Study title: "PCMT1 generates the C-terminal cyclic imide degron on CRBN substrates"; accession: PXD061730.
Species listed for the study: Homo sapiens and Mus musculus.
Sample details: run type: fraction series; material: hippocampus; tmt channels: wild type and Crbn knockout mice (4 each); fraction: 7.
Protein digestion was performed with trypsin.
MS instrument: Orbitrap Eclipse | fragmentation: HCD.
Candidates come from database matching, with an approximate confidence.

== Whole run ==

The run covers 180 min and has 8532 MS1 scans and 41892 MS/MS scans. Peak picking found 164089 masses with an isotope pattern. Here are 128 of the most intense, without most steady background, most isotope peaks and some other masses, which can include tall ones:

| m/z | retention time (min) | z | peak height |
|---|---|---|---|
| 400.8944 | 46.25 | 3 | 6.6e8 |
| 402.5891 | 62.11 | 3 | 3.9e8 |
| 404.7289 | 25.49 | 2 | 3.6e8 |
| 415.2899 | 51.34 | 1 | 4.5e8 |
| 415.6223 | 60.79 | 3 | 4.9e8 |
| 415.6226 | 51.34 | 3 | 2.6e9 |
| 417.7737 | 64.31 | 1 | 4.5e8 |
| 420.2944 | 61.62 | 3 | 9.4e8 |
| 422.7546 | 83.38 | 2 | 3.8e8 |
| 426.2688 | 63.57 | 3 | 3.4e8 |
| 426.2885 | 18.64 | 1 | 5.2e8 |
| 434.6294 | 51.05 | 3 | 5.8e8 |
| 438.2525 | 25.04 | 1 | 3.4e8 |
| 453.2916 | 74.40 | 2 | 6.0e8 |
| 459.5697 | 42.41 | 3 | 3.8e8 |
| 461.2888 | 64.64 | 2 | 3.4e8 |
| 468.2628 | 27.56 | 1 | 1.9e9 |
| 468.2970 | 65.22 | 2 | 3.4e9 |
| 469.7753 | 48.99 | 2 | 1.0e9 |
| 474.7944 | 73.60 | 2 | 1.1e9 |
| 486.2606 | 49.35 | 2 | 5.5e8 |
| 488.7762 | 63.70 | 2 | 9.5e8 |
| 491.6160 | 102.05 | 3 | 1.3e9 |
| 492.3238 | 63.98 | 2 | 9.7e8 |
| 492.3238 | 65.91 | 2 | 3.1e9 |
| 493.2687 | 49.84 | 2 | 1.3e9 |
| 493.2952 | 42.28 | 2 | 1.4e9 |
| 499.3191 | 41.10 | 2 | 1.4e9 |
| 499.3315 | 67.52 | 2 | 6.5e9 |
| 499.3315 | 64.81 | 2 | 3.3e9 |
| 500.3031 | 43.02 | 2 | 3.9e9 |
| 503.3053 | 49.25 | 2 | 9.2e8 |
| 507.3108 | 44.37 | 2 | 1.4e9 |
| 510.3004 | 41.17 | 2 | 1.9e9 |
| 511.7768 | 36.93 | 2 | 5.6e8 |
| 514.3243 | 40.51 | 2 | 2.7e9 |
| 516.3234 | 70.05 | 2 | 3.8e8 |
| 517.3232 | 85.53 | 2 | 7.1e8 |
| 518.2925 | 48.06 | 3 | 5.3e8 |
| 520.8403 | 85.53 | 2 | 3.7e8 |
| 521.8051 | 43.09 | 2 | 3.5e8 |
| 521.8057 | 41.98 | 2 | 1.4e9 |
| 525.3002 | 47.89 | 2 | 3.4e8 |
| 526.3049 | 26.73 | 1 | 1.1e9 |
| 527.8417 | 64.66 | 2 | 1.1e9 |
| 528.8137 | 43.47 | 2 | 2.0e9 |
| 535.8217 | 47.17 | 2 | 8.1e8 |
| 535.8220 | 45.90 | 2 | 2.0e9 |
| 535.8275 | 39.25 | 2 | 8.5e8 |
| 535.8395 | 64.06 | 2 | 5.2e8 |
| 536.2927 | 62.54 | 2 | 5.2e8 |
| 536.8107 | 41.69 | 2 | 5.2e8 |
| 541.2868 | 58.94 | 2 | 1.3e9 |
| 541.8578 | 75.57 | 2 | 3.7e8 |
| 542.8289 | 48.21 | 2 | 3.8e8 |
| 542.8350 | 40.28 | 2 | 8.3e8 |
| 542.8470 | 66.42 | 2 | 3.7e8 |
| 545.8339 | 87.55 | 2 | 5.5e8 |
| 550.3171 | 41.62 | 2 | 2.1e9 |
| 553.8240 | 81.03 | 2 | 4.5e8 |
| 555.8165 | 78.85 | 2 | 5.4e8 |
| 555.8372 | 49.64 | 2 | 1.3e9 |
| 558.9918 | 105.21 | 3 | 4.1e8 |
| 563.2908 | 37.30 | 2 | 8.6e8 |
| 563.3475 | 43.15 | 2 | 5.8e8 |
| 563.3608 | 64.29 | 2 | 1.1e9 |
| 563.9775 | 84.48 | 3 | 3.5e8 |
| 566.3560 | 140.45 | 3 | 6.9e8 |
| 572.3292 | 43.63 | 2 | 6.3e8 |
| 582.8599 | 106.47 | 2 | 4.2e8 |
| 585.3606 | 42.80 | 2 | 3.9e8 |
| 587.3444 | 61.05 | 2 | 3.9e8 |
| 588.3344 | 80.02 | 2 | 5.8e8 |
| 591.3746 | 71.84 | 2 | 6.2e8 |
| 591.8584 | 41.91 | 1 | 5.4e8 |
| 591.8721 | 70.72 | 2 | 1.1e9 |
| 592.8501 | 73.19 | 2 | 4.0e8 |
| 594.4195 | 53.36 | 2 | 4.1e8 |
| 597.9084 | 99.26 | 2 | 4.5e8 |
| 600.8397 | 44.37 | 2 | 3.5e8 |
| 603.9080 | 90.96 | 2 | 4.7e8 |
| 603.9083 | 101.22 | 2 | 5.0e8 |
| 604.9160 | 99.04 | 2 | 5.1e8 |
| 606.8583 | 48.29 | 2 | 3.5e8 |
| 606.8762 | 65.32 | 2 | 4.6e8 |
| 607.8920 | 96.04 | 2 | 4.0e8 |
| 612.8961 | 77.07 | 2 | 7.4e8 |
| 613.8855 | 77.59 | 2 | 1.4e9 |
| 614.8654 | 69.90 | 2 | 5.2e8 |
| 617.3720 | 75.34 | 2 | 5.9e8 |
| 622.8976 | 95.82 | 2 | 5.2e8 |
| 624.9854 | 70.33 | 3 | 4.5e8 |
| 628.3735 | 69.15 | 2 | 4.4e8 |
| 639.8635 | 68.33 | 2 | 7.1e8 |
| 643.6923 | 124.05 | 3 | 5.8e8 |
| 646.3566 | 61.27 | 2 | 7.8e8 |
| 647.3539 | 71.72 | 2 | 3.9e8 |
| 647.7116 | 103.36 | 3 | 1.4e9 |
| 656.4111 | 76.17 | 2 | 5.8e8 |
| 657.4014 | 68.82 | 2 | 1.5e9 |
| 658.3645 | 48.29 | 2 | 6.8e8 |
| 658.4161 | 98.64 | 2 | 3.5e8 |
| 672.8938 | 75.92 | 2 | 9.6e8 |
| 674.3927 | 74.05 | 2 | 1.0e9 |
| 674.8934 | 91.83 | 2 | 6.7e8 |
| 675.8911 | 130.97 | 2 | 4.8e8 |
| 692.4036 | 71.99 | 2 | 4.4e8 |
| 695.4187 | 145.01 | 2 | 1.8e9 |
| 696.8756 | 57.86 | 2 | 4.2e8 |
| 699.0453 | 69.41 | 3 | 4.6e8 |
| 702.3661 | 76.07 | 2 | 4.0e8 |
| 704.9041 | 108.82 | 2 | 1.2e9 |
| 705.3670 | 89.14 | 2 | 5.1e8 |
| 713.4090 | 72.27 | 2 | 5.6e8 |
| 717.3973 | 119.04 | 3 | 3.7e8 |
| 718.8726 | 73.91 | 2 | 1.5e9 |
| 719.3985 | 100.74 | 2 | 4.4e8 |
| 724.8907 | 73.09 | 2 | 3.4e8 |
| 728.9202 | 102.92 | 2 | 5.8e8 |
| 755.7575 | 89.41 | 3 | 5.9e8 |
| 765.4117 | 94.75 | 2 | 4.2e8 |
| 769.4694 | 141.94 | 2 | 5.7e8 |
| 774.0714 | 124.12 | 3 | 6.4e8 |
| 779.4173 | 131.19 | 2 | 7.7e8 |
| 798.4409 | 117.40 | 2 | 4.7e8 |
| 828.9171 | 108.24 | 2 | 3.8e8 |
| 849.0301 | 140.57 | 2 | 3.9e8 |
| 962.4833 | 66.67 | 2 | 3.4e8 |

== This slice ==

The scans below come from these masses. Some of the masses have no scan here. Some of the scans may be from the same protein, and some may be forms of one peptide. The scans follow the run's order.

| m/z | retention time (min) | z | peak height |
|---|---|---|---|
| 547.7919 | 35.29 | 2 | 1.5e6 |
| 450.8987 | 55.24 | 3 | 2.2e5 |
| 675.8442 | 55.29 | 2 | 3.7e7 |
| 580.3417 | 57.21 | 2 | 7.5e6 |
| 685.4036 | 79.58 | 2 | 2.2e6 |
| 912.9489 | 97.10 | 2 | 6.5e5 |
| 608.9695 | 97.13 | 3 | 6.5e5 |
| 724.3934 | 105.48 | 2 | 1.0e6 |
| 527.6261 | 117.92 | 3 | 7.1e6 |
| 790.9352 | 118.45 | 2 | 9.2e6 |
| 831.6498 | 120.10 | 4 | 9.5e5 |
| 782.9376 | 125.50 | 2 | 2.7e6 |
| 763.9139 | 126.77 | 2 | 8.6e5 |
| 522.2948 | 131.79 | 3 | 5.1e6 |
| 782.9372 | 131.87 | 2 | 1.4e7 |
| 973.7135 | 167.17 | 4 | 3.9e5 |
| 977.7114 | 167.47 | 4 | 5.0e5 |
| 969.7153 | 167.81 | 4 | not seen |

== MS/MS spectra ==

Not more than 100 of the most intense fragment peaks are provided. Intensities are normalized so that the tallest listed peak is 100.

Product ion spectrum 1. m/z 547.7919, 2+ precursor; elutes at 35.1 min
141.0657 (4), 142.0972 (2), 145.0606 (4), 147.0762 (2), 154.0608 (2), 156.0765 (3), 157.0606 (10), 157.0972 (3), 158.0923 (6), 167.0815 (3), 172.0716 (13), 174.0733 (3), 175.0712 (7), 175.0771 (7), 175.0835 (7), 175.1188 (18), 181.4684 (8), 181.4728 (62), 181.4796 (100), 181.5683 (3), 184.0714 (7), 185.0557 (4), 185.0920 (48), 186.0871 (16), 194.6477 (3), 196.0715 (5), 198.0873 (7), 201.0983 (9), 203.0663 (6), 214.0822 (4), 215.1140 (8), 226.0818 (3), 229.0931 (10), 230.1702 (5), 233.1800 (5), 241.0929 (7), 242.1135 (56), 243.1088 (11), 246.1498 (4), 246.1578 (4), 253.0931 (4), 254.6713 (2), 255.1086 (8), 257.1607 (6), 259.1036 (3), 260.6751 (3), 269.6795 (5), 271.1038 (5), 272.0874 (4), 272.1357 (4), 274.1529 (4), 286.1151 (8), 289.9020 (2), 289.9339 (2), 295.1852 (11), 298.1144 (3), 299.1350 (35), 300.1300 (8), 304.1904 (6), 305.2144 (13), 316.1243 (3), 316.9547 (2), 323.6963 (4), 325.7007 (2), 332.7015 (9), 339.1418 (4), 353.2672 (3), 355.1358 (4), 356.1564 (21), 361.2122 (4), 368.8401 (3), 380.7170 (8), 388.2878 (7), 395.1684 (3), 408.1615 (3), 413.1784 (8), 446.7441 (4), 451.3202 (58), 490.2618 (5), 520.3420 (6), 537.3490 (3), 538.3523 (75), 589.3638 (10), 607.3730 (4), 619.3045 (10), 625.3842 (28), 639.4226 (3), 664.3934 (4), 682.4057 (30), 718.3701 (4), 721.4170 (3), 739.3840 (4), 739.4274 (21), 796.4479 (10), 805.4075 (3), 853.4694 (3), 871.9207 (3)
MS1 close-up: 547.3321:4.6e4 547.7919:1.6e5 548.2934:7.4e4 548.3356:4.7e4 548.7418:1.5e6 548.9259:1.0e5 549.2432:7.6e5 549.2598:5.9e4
Peak assignments:
* 538.3523 = y2
* 451.3202 = y1
* 242.1135 = b3
* 185.0920 = b2
* 299.1350 = b4
* 682.4057 = y4
* 625.3842 = y3
* 739.4274 = y5
* 356.1564 = b5
* 186.0871 = internal AGG
* 305.2144 = whole tag
* 172.0716 = internal GGG
* 243.1088 = internal AGGG
* 229.0931 = internal GGGG
* 796.4479 = y6
* 157.0606 = internal SS-H2O
* 413.1784 = b6
* 175.0712 = internal SS
* 520.3420 = y2-H2O
* 446.7441 = y8-H2O(2+)
* 664.3934 = y4-H2O
* 145.0606 = internal GS
* 361.2122 = y5-H2O(2+)
* 607.3730 = y3-H2O
* 259.1036 = internal GGGS
* 853.4694 = y7
* 157.0972 = a2
* 721.4170 = y5-H2O
* 395.1684 = b6-H2O
* 167.0815 = b2-H2O
* 147.0762 = internal SS-CO
Proposed peptide: (+42.01)-AAGGGGGSSK(+304.21)
Chance of being right: 99%
From: Regulation of nuclear pre-mRNA domain-containing protein 2 (Rprd2, Q6NXI6)

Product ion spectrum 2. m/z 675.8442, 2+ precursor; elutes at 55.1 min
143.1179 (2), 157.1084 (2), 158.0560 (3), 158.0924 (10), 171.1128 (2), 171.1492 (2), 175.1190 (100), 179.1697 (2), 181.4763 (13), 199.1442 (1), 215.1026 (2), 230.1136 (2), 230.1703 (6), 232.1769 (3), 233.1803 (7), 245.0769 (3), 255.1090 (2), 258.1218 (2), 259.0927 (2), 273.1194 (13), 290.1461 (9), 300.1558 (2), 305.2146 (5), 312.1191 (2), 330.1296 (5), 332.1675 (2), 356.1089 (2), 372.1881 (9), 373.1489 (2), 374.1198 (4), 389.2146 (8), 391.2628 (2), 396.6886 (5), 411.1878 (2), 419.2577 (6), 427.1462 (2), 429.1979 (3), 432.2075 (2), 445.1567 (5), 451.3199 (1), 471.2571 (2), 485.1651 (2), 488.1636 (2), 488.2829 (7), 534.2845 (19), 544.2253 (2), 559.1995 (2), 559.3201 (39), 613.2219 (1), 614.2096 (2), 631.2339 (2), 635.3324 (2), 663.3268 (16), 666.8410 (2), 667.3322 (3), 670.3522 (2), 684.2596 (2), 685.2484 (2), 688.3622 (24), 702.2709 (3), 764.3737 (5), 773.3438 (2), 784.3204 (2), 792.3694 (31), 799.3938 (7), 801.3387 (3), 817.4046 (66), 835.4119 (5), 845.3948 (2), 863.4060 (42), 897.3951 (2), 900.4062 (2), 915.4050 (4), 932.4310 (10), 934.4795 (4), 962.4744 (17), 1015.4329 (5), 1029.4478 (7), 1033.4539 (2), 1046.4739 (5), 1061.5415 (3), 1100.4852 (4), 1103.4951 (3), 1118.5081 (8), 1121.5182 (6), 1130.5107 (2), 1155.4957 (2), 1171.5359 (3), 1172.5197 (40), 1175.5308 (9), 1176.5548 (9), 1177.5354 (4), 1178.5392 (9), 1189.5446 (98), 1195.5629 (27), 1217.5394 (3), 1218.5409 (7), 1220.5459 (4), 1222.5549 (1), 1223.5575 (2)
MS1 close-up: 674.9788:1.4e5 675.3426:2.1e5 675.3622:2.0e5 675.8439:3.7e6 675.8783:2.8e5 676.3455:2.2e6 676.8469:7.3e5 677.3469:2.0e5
Peak assignments:
* 175.1190 = y1
* 817.4046 = y7
* 863.4060 = b5
* 559.3201 = y5
* 792.3694 = b4
* 688.3622 = y6
* 534.2845 = b2
* 962.4744 = b6
* 663.3268 = b3
* 273.1194 = y2-NH3
* 158.0924 = y1-NH3
* 932.4310 = y8
* 372.1881 = y3-NH3
* 290.1461 = y2
* 389.2146 = y3
* 488.2829 = y4
* 799.3938 = y7-H2O
* 419.2577 = b1
* 445.1567 = internal DEEA
* 330.1296 = internal EEA
* 305.2146 = whole tag
* 835.4119 = a5
* 764.3737 = a4
* 915.4050 = y8-NH3
* 374.1198 = internal DEE
* 934.4795 = a6
* 667.3322 = p-NH3(2+)
* 1061.5415 = b7
* 245.0769 = internal DE
* 429.1979 = internal EEAV
* 635.3324 = a3
* 670.3522 = y6-H2O
* 171.1128 = internal AV
* 300.1558 = internal EAV
* 312.1191 = internal EEA-H2O
* 259.0927 = internal EE
* 215.1026 = internal VD
* 157.1084 = y1-H2O
* 391.2628 = a1
* 171.1492 = internal VV-CO
* 666.8410 = p-H2O(2+)
* 471.2571 = y4-NH3
* 356.1089 = internal DEE-H2O
* 845.3948 = b5-H2O
* 143.1179 = internal AV-CO
* 199.1442 = internal VV
Proposed peptide: (+304.21)-NDEEAVVDR
Chance of being right: 99%
From: Sodium-driven chloride bicarbonate exchanger (Slc4a10, Q5DTL9)

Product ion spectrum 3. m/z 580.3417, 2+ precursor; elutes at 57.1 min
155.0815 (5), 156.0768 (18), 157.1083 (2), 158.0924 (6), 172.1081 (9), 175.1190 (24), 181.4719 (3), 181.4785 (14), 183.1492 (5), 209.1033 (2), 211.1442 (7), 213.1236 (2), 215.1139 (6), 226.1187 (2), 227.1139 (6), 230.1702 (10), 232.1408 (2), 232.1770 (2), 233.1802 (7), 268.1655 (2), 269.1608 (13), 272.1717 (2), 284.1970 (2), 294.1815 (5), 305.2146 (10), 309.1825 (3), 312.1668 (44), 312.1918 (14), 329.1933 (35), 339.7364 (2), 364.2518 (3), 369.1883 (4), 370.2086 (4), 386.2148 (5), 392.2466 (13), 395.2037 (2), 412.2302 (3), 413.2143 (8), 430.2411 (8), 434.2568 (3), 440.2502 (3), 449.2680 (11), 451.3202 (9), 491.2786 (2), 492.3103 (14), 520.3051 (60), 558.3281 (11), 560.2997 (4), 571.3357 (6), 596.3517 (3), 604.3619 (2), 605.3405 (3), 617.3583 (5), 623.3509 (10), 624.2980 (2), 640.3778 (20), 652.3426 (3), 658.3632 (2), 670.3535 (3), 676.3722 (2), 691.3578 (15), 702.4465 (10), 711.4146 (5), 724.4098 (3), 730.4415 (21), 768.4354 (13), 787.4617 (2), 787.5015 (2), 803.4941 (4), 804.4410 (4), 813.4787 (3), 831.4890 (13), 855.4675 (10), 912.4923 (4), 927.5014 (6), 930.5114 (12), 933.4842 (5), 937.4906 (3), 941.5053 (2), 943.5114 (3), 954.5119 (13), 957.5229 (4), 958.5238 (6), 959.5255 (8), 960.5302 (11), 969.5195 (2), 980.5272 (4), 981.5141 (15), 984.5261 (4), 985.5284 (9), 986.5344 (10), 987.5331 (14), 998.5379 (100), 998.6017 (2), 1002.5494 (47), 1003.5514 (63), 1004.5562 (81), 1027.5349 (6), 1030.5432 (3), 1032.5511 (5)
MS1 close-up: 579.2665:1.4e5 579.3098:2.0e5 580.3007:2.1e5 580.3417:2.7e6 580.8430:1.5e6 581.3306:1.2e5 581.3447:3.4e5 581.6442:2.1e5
Peak assignments:
* 520.3051 = b3
* 312.1668 = y3-NH3
* 329.1933 = y3
* 175.1190 = y1
* 730.4415 = b5
* 640.3778 = y6
* 492.3103 = a3
* 312.1918 = internal PLT
* 392.2466 = b1
* 831.4890 = b6
* 768.4354 = y8
* 449.2680 = b2
* 305.2146 = whole tag
* 623.3509 = y6-NH3
* 702.4465 = a5
* 430.2411 = y4
* 413.2143 = y4-NH3
* 158.0924 = y1-NH3
* 571.3357 = p-H2O(2+)
* 215.1139 = y2-NH3
* 711.4146 = y7
* 617.3583 = b4
* 294.1815 = internal PLT-H2O
* 803.4941 = a6
* 813.4787 = b6-H2O
* 364.2518 = a1
* 412.2302 = y4-H2O
* 157.1083 = y1-H2O
* 226.1187 = internal GAP
* 232.1408 = y2
Proposed peptide: (+304.21)-SGAPLTPGR
Chance of being right: 99%
From: Cell death-inducing p53-target protein 1 (Cdip1, Q9DB75)

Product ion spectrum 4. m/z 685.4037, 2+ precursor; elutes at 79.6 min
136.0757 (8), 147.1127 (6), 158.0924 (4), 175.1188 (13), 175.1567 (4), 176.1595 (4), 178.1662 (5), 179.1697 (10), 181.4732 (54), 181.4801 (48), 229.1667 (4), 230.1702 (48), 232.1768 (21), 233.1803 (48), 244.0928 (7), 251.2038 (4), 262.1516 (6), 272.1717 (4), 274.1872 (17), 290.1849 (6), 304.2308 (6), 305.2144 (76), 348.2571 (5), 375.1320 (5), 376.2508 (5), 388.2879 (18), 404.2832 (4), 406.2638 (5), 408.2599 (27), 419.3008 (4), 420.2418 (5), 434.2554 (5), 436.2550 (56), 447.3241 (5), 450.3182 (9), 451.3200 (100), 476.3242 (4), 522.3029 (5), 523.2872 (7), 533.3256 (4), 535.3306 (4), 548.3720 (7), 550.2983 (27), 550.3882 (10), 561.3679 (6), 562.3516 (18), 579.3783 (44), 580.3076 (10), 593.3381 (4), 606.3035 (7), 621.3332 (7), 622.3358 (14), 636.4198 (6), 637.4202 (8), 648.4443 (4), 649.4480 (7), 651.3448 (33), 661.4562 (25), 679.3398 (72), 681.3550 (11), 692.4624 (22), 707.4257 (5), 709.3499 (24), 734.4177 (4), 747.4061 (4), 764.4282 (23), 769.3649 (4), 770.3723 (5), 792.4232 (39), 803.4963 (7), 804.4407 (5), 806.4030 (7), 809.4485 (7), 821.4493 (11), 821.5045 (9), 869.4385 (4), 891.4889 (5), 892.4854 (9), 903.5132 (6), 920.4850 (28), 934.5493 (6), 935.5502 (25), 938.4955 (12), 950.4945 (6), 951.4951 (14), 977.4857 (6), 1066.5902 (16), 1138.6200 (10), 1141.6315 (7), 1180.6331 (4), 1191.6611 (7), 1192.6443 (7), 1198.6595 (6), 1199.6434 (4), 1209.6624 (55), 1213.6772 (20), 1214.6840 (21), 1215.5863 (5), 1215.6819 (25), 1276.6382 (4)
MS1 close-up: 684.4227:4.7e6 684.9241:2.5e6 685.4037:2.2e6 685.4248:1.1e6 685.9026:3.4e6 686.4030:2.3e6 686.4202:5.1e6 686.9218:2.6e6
Peak assignments:
* 451.3200 = y1
* 305.2144 = whole tag
* 436.2550 = b1
* 408.2599 = a1
* 661.4562 = y3
* 709.3499 = b4
* 681.3550 = a4
* 580.3076 = b3
* 523.2872 = b2
* 806.4030 = b5
* 934.5493 = y6
Proposed peptide: (+304.21)-MSGEPIK(+304.21)
Chance of being right: 90%
From: Regulation of nuclear pre-mRNA domain-containing protein 2 (Rprd2, Q6NXI6)

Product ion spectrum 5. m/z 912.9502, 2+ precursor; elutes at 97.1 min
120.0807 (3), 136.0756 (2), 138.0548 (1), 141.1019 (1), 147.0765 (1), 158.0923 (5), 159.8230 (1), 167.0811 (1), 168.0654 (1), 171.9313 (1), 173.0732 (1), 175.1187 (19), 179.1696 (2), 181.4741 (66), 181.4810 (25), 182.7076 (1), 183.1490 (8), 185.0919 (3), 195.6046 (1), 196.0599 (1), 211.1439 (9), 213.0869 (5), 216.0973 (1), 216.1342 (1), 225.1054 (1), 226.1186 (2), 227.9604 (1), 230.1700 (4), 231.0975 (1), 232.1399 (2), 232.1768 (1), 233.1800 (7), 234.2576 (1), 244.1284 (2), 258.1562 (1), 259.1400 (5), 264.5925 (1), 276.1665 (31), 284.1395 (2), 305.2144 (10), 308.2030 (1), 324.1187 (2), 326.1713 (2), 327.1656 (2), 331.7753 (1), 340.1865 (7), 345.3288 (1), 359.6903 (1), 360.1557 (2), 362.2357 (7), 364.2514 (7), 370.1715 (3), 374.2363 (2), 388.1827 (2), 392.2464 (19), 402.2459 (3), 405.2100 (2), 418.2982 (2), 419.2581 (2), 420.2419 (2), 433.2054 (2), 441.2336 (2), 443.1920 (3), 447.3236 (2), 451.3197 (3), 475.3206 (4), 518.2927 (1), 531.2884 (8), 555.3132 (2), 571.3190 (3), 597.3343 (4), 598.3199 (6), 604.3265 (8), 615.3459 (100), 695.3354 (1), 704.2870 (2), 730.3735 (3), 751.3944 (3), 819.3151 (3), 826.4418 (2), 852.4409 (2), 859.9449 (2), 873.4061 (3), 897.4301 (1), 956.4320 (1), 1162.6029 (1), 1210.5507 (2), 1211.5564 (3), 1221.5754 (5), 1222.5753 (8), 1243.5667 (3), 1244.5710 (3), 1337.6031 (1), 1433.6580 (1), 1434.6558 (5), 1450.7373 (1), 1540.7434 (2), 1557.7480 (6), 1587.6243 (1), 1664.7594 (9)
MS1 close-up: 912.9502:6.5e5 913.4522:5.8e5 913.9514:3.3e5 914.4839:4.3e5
Peak assignments:
* 615.3459 = y5
* 276.1665 = y2
* 175.1187 = y1
* 392.2464 = b1
* 305.2144 = whole tag
* 211.1439 = internal PL
* 604.3265 = b3
* 183.1490 = internal PL-CO
* 340.1865 = internal PLE
* 364.2514 = a1
* 598.3199 = y5-NH3
* 213.0869 = internal PD
* 158.0923 = y1-NH3
* 259.1400 = y2-NH3
* 1221.5754 = y10
* 597.3343 = y5-H2O
* 185.0919 = internal PD-CO
* 751.3944 = b4
* 1211.5564 = b8 M+1
* 730.3735 = y6
* 120.0807 = imm(F)
* 1210.5507 = b8
* 360.1557 = internal PDF
* 441.2336 = internal PLET
* 405.2100 = y3
* 852.4409 = b5
* 388.1827 = y3-NH3
* 704.2870 = internal PDFTNE
* 326.1713 = internal N(+0.98)PL
* 231.0975 = internal ET
* 956.4320 = y8-NH3
* 1433.6580 = y12
* 518.2927 = y4
* 216.0973 = internal TN
* 258.1562 = y2-H2O
Proposed peptide: (+304.21)-SPDFTNEN(+0.98)PLETR
Chance of being right: 99%
From: Sodium/potassium-transporting ATPase subunit alpha-1 (Atp1a1, Q8VDN2)

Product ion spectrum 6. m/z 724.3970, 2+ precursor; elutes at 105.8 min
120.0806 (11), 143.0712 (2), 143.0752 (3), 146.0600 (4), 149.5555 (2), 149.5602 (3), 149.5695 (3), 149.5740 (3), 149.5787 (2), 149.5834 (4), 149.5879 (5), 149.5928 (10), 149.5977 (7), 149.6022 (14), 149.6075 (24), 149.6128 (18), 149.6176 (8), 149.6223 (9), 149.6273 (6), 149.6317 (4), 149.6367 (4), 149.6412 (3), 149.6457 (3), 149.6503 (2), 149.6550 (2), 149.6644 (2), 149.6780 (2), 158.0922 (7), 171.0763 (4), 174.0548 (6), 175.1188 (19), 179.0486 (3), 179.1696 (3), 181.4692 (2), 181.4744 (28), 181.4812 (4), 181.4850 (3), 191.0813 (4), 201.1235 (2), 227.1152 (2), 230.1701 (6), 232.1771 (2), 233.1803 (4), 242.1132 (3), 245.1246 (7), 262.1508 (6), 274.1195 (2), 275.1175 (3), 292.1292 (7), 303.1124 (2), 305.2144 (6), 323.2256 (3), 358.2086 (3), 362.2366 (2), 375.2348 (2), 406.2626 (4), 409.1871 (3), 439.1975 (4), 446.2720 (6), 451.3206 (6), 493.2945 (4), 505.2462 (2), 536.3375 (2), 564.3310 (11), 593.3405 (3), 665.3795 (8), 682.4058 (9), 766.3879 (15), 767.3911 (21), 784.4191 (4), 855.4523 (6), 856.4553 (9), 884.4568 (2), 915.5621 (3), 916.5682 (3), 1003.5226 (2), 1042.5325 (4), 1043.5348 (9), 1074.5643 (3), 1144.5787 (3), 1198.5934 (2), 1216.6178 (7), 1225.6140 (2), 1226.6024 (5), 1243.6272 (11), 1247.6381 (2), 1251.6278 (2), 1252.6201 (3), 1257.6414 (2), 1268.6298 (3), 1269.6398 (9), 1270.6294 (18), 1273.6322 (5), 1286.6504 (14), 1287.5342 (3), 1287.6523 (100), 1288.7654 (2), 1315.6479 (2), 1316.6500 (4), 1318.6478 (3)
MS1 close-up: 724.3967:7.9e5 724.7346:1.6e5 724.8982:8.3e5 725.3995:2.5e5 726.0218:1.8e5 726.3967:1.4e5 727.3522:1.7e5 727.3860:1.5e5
Peak assignments:
* 175.1188 = y1
* 766.3879 = y6-NH3
* 120.0806 = imm(F)
* 564.3310 = b3
* 665.3795 = b4
* 245.1246 = y2-NH3
* 158.0922 = y1-NH3
* 262.1508 = y2
* 855.4523 = b5
* 305.2144 = whole tag
* 446.2720 = y4
* 406.2626 = b1
* 1042.5325 = y9
* 493.2945 = b2
* 593.3405 = y5
* 358.2086 = y3-NH3
* 884.4568 = y7
* 375.2348 = y3
* 536.3375 = a3
Proposed peptide: (+304.21)-TSATW(+3.99)FALSR
Chance of being right: 90%
From: Sodium/potassium-transporting ATPase subunit alpha-1 (Atp1a1, Q8VDN2)

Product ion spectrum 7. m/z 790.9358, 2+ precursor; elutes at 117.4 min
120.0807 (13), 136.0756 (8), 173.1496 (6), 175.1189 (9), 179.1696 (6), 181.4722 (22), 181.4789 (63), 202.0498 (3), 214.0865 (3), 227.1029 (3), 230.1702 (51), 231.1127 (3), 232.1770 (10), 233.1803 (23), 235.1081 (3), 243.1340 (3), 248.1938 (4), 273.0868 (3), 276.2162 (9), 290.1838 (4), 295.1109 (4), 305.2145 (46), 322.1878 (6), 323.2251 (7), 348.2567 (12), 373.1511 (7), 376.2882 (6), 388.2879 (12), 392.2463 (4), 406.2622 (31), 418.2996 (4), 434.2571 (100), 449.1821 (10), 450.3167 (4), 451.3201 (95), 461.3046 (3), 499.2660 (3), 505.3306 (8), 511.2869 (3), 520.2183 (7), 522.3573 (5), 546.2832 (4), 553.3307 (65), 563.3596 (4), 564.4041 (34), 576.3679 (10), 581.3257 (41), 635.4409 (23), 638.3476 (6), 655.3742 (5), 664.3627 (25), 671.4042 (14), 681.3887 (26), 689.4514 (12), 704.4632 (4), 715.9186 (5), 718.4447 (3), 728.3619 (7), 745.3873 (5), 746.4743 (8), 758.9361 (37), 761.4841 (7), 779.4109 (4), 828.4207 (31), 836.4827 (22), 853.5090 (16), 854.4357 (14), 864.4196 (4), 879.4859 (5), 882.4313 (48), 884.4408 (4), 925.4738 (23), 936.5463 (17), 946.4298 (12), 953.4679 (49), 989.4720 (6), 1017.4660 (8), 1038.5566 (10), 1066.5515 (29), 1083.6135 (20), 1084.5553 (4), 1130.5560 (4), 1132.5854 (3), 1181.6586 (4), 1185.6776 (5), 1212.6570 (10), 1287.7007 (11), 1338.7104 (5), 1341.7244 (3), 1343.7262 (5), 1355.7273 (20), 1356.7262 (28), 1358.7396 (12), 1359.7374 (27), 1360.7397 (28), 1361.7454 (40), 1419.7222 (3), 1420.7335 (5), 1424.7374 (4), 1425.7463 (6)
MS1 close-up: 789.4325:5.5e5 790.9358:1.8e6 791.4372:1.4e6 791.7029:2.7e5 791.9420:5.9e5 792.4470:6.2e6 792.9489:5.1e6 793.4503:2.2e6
Peak assignments:
* 434.2571 = b1
* 451.3201 = y1
* 553.3307 = a2
* 953.4679 = b5-CH4SO
* 882.4313 = b4-CH4SO
* 305.2145 = whole tag
* 581.3257 = b2
* 758.9361 = p-CH4SO(2+)
* 564.4041 = y2
* 406.2622 = a1
* 1066.5515 = b6-CH4SO
* 664.3627 = b3-CH4SO
* 635.4409 = y3
* 836.4827 = y4-NH3
* 1083.6135 = y6-CH4SO
* 936.5463 = y5-CH4SO
* 853.5090 = y4
* 120.0807 = imm(F)
* 946.4298 = b4
* 1017.4660 = b5
* 728.3619 = b3
* 989.4720 = a5
* 1130.5560 = b6
Proposed peptide: (+304.21)-EFM(+15.99)W(+31.99)ALK(+304.21)
Chance of being right: 90%
From: Myotrophin (Mtpn, P62774)

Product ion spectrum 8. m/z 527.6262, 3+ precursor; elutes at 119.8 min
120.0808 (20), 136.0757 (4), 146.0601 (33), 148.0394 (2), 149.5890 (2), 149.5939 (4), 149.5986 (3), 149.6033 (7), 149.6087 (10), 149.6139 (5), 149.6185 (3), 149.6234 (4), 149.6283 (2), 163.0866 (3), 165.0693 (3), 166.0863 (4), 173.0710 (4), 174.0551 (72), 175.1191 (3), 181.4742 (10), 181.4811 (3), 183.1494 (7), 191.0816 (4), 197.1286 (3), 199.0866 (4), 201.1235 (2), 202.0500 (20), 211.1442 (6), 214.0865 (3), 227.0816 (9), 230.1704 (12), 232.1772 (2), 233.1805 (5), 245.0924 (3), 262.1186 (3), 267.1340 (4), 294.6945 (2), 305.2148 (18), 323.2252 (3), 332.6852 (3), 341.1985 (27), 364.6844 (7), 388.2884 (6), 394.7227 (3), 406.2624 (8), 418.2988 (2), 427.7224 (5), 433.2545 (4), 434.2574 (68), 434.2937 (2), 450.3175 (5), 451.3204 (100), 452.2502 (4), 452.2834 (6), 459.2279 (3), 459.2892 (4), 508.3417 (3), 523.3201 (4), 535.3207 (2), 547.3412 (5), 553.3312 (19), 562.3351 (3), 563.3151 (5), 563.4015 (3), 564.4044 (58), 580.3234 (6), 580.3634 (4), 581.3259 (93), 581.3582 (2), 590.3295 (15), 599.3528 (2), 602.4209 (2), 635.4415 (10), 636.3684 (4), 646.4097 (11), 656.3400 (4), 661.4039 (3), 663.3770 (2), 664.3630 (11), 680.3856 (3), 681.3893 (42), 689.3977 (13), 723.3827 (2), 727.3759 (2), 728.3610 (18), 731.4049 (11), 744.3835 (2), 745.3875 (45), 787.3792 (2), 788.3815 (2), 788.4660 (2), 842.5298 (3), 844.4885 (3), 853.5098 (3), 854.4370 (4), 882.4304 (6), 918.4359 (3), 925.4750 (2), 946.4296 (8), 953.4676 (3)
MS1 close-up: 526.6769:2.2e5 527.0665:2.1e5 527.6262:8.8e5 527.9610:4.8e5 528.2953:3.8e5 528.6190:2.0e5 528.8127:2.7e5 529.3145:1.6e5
Same neutral mass as scan 7, in a different charge state, but 2 min later. Recurring here: that scan's b1, b2, b3, b4, y1, y2, y3 and y4.
Peak assignments:
* 451.3204 = y1
* 581.3259 = b2
* 434.2574 = b1
* 564.4044 = y2
* 120.0808 = imm(F)
* 553.3312 = a2
* 305.2148 = whole tag
* 728.3610 = b3
* 664.3630 = b3-CH4SO
* 635.4415 = y3
* 946.4296 = b4
* 406.2624 = a1
* 882.4304 = b4-CH4SO
* 563.3151 = b2-H2O
* 918.4359 = a4
* 953.4676 = b5-CH4SO
* 853.5098 = y4
* 434.2937 = y1-NH3
Proposed peptide: (+304.21)-EFM(+15.99)W(+31.99)ALK(+304.21)
Chance of being right: 90%
From: Myotrophin (Mtpn, P62774)

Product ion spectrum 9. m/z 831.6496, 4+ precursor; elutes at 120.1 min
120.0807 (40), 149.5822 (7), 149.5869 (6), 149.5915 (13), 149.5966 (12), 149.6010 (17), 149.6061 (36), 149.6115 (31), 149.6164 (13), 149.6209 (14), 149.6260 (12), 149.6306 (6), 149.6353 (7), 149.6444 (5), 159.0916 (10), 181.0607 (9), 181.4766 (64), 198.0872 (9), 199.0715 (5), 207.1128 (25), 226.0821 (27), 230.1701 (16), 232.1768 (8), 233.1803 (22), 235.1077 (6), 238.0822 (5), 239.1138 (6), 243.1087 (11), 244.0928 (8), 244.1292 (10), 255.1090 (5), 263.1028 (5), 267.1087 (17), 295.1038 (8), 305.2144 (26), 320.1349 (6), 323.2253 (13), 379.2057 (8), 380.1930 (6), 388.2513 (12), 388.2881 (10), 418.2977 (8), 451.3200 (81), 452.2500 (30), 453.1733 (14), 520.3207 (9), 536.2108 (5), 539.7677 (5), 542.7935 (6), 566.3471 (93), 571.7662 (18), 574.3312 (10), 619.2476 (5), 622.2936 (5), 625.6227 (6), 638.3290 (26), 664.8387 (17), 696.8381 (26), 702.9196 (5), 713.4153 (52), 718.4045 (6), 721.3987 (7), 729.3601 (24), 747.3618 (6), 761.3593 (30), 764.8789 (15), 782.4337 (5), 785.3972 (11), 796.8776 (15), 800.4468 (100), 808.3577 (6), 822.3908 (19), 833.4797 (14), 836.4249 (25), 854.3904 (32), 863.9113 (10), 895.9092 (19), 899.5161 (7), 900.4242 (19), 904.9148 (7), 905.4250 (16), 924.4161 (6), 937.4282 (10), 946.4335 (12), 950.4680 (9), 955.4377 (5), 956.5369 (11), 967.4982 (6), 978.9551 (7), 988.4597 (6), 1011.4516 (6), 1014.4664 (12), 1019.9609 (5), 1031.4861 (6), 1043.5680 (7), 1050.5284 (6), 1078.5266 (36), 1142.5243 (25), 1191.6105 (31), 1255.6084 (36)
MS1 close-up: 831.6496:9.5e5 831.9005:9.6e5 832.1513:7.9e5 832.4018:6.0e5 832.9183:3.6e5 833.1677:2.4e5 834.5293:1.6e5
Peak assignments:
* 800.4468 = y4
* 566.3471 = y2
* 451.3200 = y1
* 713.4153 = y3
* 120.0807 = imm(F)
* 1255.6084 = b7
* 1078.5266 = b6-CH4SO
* 854.3904 = b11(2+)
* 1191.6105 = b7-CH4SO
* 452.2500 = b1
* 761.3593 = b9(2+)
* 226.0821 = internal EN-H2O
* 305.2144 = whole tag
* 696.8381 = b8(2+)
* 638.3290 = b2
* 207.1128 = internal SF-CO
* 836.4249 = b4-CH4SO
* 1142.5243 = b6
* 900.4242 = b4
* 895.9092 = b12-H2O(2+)
* 267.1087 = internal HE
* 796.8776 = b10(2+)
* 453.1733 = internal HEAD
* 1014.4664 = b5
* 946.4335 = b13-H2O(2+)
* 243.1087 = internal NQ
* 956.5369 = y6
* 785.3972 = b3
* 159.0916 = imm(W)
* 574.3312 = b2-CH4SO
* 244.1292 = internal SGV
* 950.4680 = b5-CH4SO
* 379.2057 = internal QIH
* 244.0928 = internal EN
* 721.3987 = b3-CH4SO
* 904.9148 = b12(2+)
* 1043.5680 = y7
* 899.5161 = y5
* 239.1138 = internal HE-CO
* 380.1930 = internal IHE
* 235.1077 = internal SF
* 1011.4516 = b14-NH3(2+)
* 782.4337 = y4-H2O
* 1019.9609 = b14(2+)
* 263.1028 = internal FD
* 955.4377 = b13(2+)
Proposed peptide: (+304.21)-M(+15.99)WFDNQIHEADTTENQSGVSFDK(+304.21)
Chance of being right: 98%
From: Sodium/potassium-transporting ATPase subunit alpha-1 (Atp1a1, Q8VDN2)

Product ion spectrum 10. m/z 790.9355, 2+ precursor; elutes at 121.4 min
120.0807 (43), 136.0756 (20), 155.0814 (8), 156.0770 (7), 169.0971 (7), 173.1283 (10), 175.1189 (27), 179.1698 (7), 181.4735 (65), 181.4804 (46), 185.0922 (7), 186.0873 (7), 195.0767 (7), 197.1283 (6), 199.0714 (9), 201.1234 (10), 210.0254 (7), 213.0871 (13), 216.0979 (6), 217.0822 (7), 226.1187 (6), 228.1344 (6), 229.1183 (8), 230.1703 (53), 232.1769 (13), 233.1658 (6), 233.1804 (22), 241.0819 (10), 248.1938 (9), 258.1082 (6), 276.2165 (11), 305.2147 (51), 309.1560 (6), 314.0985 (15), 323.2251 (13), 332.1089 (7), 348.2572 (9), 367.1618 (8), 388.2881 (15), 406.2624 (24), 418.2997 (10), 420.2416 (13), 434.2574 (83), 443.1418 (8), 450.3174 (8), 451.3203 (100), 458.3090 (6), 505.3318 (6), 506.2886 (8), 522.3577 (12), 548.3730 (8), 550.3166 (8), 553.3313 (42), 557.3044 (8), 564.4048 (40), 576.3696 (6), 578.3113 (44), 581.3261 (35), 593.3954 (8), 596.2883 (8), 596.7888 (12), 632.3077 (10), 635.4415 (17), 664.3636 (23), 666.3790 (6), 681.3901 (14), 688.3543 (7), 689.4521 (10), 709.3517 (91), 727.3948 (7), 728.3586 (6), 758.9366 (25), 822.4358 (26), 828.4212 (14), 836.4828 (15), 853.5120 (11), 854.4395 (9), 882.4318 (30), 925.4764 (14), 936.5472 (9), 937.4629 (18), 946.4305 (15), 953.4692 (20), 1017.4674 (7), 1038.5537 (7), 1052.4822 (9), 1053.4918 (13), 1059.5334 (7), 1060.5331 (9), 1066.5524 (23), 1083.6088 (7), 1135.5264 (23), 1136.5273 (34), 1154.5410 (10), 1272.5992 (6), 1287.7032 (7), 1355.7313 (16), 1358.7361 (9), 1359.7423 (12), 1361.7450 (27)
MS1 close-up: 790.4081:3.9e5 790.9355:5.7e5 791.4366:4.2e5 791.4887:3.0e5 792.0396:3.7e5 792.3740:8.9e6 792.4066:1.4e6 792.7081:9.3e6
The same neutral mass as scan 8, at another charge, but 2 min later. Shared peaks include scan 8's b1, b2, b3, b4, y1, y2, y3 and y4.
Peak assignments:
* 451.3203 = y1
* 434.2574 = b1
* 305.2147 = whole tag
* 120.0807 = imm(F)
* 553.3313 = a2
* 564.4048 = y2
* 581.3261 = b2
* 882.4318 = b4-CH4SO
* 758.9366 = p-CH4SO(2+)
* 406.2624 = a1
* 664.3636 = b3-CH4SO
* 1066.5524 = b6-CH4SO
* 953.4692 = b5-CH4SO
* 635.4415 = y3
* 946.4305 = b4
* 836.4828 = y4-NH3
* 853.5120 = y4
* 936.5472 = y5-CH4SO
* 1017.4674 = b5
* 728.3586 = b3
Proposed peptide: (+304.21)-EFM(+15.99)W(+31.99)ALK(+304.21)
Chance of being right: 90%
From: Myotrophin (Mtpn, P62774)

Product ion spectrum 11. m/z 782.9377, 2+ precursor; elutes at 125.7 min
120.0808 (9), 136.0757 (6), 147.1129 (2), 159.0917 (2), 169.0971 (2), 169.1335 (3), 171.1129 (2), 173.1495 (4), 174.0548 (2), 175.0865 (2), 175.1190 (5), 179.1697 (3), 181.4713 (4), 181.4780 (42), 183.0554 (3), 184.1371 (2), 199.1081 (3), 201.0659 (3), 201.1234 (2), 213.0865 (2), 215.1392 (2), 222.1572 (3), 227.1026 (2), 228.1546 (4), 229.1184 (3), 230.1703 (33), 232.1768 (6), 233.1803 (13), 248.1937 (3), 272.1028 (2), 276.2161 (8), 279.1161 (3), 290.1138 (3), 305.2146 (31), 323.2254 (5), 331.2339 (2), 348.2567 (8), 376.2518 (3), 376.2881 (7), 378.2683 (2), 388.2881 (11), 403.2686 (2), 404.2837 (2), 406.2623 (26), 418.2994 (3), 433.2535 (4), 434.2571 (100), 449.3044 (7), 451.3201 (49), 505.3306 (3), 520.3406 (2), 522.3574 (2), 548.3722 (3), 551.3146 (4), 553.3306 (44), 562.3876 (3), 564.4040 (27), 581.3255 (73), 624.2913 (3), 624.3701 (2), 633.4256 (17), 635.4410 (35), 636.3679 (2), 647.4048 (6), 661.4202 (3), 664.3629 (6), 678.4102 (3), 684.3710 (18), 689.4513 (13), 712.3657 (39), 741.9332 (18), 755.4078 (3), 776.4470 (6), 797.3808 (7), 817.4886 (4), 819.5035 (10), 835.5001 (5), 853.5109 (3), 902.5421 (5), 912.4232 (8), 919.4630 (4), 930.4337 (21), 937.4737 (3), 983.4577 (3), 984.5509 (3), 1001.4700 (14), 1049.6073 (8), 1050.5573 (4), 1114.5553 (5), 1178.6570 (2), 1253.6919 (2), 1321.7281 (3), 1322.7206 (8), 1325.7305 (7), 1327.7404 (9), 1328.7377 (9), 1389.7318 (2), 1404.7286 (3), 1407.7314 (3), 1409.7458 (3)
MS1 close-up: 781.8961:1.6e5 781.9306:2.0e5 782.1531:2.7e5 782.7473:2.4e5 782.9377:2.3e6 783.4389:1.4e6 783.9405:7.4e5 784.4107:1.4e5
Compared with scan 10, the neutral mass is about 16.00 Da lighter. Shared peaks include that scan's b1, b2, y1, y2, y3 and y4. Moved by the same mass: that scan's b3 to 712.3657, b4 to 930.4337, b5 to 1001.4700.
Peak assignments:
* 434.2571 = b1
* 581.3255 = b2
* 451.3201 = y1
* 553.3306 = a2
* 712.3657 = b3
* 635.4410 = y3
* 305.2146 = whole tag
* 564.4040 = y2
* 406.2623 = a1
* 930.4337 = b4
* 684.3710 = a3
* 1001.4700 = b5
* 120.0808 = imm(F)
* 912.4232 = b4-H2O
* 835.5001 = y4-H2O
* 1114.5553 = b6
* 853.5109 = y4
* 279.1161 = internal FM
* 983.4577 = b5-H2O
* 290.1138 = internal W(+31.99)A
* 984.5509 = y5
* 159.0917 = imm(W)
Proposed peptide: (+304.21)-EFMW(+31.99)ALK(+304.21)
Chance of being right: 90%
From: Myotrophin (Mtpn, P62774)

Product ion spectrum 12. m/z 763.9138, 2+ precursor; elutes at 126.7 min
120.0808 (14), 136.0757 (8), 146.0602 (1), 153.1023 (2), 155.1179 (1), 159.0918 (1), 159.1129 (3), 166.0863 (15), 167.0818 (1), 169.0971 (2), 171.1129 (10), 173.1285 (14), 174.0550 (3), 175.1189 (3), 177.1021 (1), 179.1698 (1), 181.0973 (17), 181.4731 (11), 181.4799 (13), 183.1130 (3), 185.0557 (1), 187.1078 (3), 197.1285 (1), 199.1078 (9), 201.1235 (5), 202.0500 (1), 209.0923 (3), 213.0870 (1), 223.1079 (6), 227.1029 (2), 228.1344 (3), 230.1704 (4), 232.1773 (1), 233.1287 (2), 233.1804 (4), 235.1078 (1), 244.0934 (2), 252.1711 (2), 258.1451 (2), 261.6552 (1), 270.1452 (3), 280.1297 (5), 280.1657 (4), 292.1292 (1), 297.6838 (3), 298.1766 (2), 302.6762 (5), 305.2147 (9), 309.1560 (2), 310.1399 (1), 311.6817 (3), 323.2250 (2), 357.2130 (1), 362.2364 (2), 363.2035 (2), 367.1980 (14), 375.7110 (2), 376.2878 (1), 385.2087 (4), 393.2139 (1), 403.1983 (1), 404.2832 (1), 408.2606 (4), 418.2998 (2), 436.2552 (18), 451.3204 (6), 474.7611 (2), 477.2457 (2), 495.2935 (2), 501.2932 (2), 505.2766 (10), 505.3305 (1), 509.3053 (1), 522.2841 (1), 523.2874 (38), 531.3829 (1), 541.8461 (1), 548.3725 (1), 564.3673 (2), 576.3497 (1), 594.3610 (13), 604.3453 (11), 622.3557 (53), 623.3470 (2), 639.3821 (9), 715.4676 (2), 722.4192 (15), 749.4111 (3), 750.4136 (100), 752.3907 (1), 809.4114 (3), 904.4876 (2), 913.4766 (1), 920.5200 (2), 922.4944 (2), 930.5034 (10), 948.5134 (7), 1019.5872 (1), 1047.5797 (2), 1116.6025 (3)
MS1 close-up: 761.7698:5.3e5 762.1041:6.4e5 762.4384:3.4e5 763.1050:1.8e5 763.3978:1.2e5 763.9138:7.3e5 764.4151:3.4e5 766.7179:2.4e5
Peak assignments:
* 750.4136 = b4
* 622.3557 = b3
* 523.2874 = b2
* 436.2552 = b1
* 181.0973 = internal PT-H2O
* 166.0863 = y1
* 722.4192 = a4
* 173.1285 = internal TV-CO
* 120.0808 = imm(F)
* 594.3610 = a3
* 604.3453 = b3-H2O
* 930.5034 = b6-H2O
* 505.2766 = b2-H2O
* 171.1129 = internal LG
* 199.1078 = internal PT
* 305.2147 = whole tag
* 948.5134 = b6
* 223.1079 = y2
* 201.1235 = internal TV
* 280.1297 = y3
* 408.2606 = a1
* 280.1657 = internal PTV-H2O
* 385.2087 = internal PTVS
* 159.1129 = internal SV-CO
* 187.1078 = internal SV
* 228.1344 = internal VQ
* 183.1130 = internal TV-H2O
* 1116.6025 = b8-H2O
* 298.1766 = internal PTV
* 169.0971 = internal SV-H2O
* 258.1451 = internal SLG
* 1047.5797 = b7
* 920.5200 = a6
* 495.2935 = a2
* 1019.5872 = a7
* 357.2130 = internal VSLG
* 393.2139 = y4
Proposed peptide: (+304.21)-MSVQPTVSLGGF
Chance of being right: 99%
From: Nucleophosmin (Npm1, Q61937)

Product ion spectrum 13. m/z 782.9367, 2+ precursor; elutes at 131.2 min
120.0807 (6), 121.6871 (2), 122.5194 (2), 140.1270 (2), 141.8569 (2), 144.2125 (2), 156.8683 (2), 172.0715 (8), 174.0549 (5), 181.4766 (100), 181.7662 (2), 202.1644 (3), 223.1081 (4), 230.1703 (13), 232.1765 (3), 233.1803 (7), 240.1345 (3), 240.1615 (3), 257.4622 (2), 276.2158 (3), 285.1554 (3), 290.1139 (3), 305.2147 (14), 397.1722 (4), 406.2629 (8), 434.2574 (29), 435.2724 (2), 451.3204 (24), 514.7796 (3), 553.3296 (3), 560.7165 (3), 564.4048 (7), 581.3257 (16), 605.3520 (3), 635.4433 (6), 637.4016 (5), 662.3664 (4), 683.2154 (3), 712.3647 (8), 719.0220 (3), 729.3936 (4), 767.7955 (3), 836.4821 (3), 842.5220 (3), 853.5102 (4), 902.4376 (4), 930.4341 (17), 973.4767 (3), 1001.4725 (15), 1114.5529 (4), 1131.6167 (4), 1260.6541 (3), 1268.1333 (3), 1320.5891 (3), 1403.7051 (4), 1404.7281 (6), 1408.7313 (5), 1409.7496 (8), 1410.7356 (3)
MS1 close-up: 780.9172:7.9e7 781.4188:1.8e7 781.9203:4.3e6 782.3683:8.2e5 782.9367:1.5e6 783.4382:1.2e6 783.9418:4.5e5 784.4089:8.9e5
The same precursor as scan 11, but 6 min later. Shared peaks include that scan's b3, b4, b5, b6, y1, y2, y3 and y4.
Peak assignments:
* 434.2574 = b1
* 451.3204 = y1
* 930.4341 = b4
* 581.3257 = b2
* 1001.4725 = b5
* 305.2147 = whole tag
* 712.3647 = b3
* 406.2629 = a1
* 564.4048 = y2
* 635.4433 = y3
* 120.0807 = imm(F)
* 902.4376 = a4
* 1114.5529 = b6
* 853.5102 = y4
* 1131.6167 = y6
* 973.4767 = a5
* 836.4821 = y4-NH3
* 553.3296 = a2
Proposed peptide: (+304.21)-EFMW(+31.99)ALK(+304.21)
Chance of being right: 90%
From: Myotrophin (Mtpn, P62774)

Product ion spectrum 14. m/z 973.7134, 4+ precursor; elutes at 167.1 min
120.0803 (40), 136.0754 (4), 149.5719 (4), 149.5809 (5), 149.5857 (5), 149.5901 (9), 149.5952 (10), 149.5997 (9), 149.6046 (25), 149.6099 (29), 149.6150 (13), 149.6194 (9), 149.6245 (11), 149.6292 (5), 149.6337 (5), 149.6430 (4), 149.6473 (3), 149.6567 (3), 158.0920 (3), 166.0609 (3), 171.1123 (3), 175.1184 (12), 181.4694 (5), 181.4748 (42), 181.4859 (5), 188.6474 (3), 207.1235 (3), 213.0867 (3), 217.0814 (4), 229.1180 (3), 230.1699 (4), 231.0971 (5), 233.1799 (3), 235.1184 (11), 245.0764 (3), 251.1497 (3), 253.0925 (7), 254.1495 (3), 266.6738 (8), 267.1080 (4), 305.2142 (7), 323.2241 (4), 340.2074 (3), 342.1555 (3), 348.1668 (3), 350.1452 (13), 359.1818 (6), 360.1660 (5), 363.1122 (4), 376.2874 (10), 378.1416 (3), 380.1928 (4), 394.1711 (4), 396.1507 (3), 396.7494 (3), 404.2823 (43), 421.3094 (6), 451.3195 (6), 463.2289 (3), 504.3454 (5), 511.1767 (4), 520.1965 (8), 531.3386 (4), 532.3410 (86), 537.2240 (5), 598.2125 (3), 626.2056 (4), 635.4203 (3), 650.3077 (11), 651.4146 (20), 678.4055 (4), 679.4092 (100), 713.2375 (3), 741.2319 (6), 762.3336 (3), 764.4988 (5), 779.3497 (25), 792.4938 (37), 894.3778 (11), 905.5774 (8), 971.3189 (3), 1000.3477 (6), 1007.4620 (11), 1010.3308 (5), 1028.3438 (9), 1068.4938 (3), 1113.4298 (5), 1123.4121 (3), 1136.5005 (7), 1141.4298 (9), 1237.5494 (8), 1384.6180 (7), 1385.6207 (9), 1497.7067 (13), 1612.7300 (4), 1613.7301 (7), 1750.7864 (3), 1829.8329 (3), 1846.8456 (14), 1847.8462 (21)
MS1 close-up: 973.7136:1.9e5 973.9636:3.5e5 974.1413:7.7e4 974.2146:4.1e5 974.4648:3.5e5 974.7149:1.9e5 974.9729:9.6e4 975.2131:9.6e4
Peak assignments:
* 679.4092 = b3
* 532.3410 = b2
* 404.2823 = b1
* 120.0803 = imm(F)
* 792.4938 = b4
* 779.3497 = y5
* 1847.8462 = y14 M+1
* 651.4146 = a3
* 1846.8456 = y14
* 350.1452 = internal PHD
* 1497.7067 = y11
* 175.1184 = y1
* 235.1184 = internal PH
* 894.3778 = y6
* 1007.4620 = y7
* 650.3077 = y4
* 376.2874 = a1
* 1385.6207 = y10 M+1
* 905.5774 = b5
* 1237.5494 = y9
* 520.1965 = y3-NH3
* 1613.7301 = y12 M+1
* 1136.5005 = y8
* 1384.6180 = y10
* 305.2142 = whole tag
* 253.0925 = internal HD
* 359.1818 = y2-H2O
* 764.4988 = a4
* 360.1660 = y2-NH3
* 231.0971 = internal TE
* 504.3454 = a2
* 537.2240 = y3
* 511.1767 = internal DEEH
* 1612.7300 = y12
* 380.1928 = internal EHI
* 267.1080 = internal EH
* 363.1122 = internal C(+57.02)W(+15.99)
* 217.0814 = internal ED-CO
* 251.1497 = internal HI
* 378.1416 = internal EEH-H2O
* 229.1180 = internal DL
* 207.1235 = internal PH-CO
* 245.0764 = internal ED
* 396.1507 = internal EEH
* 463.2289 = internal IPHD
* 213.0867 = internal TE-H2O
* 171.1123 = internal LG
* 158.0920 = y1-NH3
Proposed peptide: (+304.21)-VQFILGTEDDDEEHIPHDLFTELDEIC(+57.02)W(+15.99)R
Chance of being right: 45%
Could also be: (+304.21)-VQFILGTEDDDEEHLPHDLFTELDEIC(+57.02)W(+15.99)R (prob. 45%)
Mass alone cannot separate the I and L versions.
From: Sodium-driven chloride bicarbonate exchanger (Slc4a10, Q5DTL9)

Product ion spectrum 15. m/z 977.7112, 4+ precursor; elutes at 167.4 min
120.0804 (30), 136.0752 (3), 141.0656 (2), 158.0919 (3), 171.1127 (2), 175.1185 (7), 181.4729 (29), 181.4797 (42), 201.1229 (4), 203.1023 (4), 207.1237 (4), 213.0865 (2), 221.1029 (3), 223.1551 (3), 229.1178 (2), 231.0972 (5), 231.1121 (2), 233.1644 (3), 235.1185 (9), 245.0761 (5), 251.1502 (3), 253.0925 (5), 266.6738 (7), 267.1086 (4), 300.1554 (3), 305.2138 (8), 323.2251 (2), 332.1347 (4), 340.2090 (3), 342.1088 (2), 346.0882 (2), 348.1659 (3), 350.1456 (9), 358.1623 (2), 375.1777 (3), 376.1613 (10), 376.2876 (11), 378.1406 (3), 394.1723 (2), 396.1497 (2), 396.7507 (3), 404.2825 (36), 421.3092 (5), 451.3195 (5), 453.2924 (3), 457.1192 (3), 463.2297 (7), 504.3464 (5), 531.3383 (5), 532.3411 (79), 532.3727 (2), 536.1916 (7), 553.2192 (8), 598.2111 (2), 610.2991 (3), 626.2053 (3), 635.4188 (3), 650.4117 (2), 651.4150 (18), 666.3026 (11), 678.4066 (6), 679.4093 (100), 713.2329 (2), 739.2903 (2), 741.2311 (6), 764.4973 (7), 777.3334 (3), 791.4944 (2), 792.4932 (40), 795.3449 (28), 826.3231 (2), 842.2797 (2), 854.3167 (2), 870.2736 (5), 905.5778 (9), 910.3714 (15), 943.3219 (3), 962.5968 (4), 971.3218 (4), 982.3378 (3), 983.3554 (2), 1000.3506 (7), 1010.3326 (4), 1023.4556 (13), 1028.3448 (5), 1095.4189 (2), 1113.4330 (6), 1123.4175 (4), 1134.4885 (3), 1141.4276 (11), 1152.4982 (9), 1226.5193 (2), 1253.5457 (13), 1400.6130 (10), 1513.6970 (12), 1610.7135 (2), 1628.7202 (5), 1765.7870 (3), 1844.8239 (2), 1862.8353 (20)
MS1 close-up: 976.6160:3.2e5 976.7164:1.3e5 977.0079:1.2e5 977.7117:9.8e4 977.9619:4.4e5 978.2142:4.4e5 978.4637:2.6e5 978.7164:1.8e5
Peak assignments:
* 679.4093 = b3
* 532.3411 = b2
* 792.4932 = b4
* 404.2825 = b1
* 120.0804 = imm(F)
* 795.3449 = y5
* 1862.8353 = y14
* 651.4150 = a3
* 910.3714 = y6
* 1023.4556 = y7
* 1253.5457 = y9
* 1513.6970 = y11
* 376.2876 = a1
* 666.3026 = y4
* 376.1613 = y2-NH3
* 1400.6130 = y10
* 1152.4982 = y8
* 235.1185 = internal PH
* 905.5778 = b5
* 350.1456 = internal PHD
* 305.2138 = whole tag
* 553.2192 = y3
* 764.4973 = a4
* 175.1185 = y1
* 463.2297 = internal IPHD
* 536.1916 = y3-NH3
* 231.0972 = internal TE
* 504.3464 = a2
* 253.0925 = internal HD
* 245.0761 = internal ED
* 1628.7202 = y12
* 201.1229 = internal DL-CO
* 267.1086 = internal EH
* 962.5968 = b6
* 207.1237 = internal PH-CO
* 203.1023 = internal TE-CO
* 610.2991 = internal PHDLF
* 375.1777 = y2-H2O
* 777.3334 = y5-H2O
* 158.0919 = y1-NH3
* 1765.7870 = y13
* 1134.4885 = y8-H2O
* 251.1502 = internal HI
* 223.1551 = internal HI-CO
* 378.1406 = internal EEH-H2O
* 346.0882 = internal DDD
* 396.1497 = internal EEH
* 1610.7135 = y12-H2O
* 1844.8239 = y14-H2O
* 229.1178 = internal DL
* 171.1127 = internal LG
* 358.1623 = internal ELD
* 213.0865 = internal TE-H2O
Proposed peptide: (+304.21)-VQFILGTEDDDEEHIPHDLFTELDEIC(+57.02)W(+31.99)R
Chance of being right: 45%
Could also be: (+304.21)-VQFILGTEDDDEEHLPHDLFTELDEIC(+57.02)W(+31.99)R (prob. 45%)
Mass alone cannot separate the I and L versions.
From: Sodium-driven chloride bicarbonate exchanger (Slc4a10, Q5DTL9)

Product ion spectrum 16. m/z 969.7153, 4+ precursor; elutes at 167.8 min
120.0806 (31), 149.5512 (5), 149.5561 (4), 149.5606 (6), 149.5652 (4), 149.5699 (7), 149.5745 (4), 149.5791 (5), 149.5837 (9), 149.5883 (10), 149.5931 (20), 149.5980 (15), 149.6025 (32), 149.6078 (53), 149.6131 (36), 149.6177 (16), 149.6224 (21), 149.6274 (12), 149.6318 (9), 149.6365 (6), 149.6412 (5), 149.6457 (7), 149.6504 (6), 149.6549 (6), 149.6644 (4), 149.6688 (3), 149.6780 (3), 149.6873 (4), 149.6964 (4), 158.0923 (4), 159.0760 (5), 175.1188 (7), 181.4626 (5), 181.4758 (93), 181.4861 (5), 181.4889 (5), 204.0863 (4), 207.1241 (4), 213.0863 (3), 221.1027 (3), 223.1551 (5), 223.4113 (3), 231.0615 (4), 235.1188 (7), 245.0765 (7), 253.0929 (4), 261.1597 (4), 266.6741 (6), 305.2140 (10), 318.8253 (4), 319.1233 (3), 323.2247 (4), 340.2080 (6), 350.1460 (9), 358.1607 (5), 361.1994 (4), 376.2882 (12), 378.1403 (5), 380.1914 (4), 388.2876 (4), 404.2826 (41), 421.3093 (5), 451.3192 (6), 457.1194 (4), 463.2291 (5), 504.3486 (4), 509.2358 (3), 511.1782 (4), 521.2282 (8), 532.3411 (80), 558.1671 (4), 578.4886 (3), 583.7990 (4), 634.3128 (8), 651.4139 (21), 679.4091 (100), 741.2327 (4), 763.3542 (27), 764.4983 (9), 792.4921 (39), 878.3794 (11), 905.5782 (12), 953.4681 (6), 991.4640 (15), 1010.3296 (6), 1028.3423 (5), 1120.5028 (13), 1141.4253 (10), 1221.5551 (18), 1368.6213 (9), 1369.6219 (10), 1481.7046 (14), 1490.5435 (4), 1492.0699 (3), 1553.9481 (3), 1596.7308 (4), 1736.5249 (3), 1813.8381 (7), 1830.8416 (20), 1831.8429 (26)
Peak assignments:
* 679.4091 = b3
* 532.3411 = b2
* 404.2826 = b1
* 792.4921 = b4
* 120.0806 = imm(F)
* 763.3542 = y5
* 1831.8429 = y14 M+1
* 651.4139 = a3
* 1830.8416 = y14
* 1221.5551 = y9
* 991.4640 = y7
* 1481.7046 = y11
* 1120.5028 = y8
* 376.2882 = a1
* 905.5782 = b5
* 878.3794 = y6
* 1369.6219 = y10 M+1
* 305.2140 = whole tag
* 350.1460 = internal PHD
* 1368.6213 = y10
* 764.4983 = a4
* 634.3128 = y4
* 521.2282 = y3
* 235.1188 = internal PH
* 245.0765 = internal ED
* 175.1188 = y1
* 159.0760 = internal GT
* 463.2291 = internal IPHD
* 358.1607 = internal ELD
* 1596.7308 = y12
* 511.1782 = internal DEEH
* 361.1994 = y2
* 158.0923 = y1-NH3
* 253.0929 = internal HD
* 504.3486 = a2
* 231.0615 = internal DD
* 261.1597 = internal FI
* 380.1914 = internal EHI
* 207.1241 = internal PH-CO
* 509.2358 = internal EEHI
Proposed peptide: (+304.21)-VQFILGTEDDDEEHIPHDLFTELDEIC(+57.02)WR
Chance of being right: 50%
Could also be: (+304.21)-VQFILGTEDDDEEHLPHDLFTELDEIC(+57.02)WR (prob. 50%)
Mass alone cannot separate the I and L versions.
From: Sodium-driven chloride bicarbonate exchanger (Slc4a10, Q5DTL9)

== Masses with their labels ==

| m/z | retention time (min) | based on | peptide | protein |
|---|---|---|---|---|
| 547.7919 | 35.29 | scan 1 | (+42.01)-AAGGGGGSSK(+304.21) | Rprd2 |
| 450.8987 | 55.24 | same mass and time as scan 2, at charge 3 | (+304.21)-NDEEAVVDR | Slc4a10 |
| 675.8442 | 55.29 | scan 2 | (+304.21)-NDEEAVVDR | Slc4a10 |
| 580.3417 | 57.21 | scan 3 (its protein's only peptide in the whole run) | (+304.21)-SGAPLTPGR | Cdip1 (rests on one peptide) |
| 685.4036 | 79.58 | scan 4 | (+304.21)-MSGEPIK(+304.21) | Rprd2 |
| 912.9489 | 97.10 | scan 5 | (+304.21)-SPDFTNEN(+0.98)PLETR | Atp1a1 |
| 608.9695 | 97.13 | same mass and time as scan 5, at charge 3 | (+304.21)-SPDFTNEN(+0.98)PLETR | Atp1a1 |
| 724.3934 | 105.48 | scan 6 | (+304.21)-TSATW(+3.99)FALSR | Atp1a1 |
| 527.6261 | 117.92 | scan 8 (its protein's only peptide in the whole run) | (+304.21)-EFM(+15.99)W(+31.99)ALK(+304.21) | Mtpn (rests on one peptide) |
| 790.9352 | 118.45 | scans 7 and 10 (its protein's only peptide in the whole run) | (+304.21)-EFM(+15.99)W(+31.99)ALK(+304.21) | Mtpn (rests on one peptide) |
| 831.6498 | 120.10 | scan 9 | (+304.21)-M(+15.99)WFDNQIHEADTTENQSGVSFDK(+304.21) | Atp1a1 |
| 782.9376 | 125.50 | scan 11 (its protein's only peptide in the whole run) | (+304.21)-EFMW(+31.99)ALK(+304.21) | Mtpn (rests on one peptide) |
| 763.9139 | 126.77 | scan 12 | (+304.21)-MSVQPTVSLGGF | Npm1 |
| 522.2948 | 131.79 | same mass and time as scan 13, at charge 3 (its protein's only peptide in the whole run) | (+304.21)-EFMW(+31.99)ALK(+304.21) | Mtpn (rests on one peptide) |
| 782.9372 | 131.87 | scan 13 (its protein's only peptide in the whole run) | (+304.21)-EFMW(+31.99)ALK(+304.21) | Mtpn (rests on one peptide) |
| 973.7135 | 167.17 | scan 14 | (+304.21)-VQFILGTEDDDEEHIPHDLFTELDEIC(+57.02)W(+15.99)R (I or L uncertain) | Slc4a10 |
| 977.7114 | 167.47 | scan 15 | (+304.21)-VQFILGTEDDDEEHIPHDLFTELDEIC(+57.02)W(+31.99)R (I or L uncertain) | Slc4a10 |
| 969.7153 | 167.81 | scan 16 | (+304.21)-VQFILGTEDDDEEHIPHDLFTELDEIC(+57.02)WR (I or L uncertain) | Slc4a10 |

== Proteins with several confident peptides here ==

- Scans 1 and 4: 2 peptides of Regulation of nuclear pre-mRNA domain-containing protein 2 (Rprd2, Q6NXI6). These scans cover residues 2-11 and 1116-1122 of its 1469 residues.
- Scans 2, 14, 15 and 16: 2 peptides of Sodium-driven chloride bicarbonate exchanger (Slc4a10, Q5DTL9). These scans cover residues 18-26 and 99-127 of its 1118 residues.
- Scans 5, 6 and 9: 3 peptides of Sodium/potassium-transporting ATPase subunit alpha-1 (Atp1a1, Q8VDN2). These scans cover residues 228-240 and 391-423 of its 1023 residues.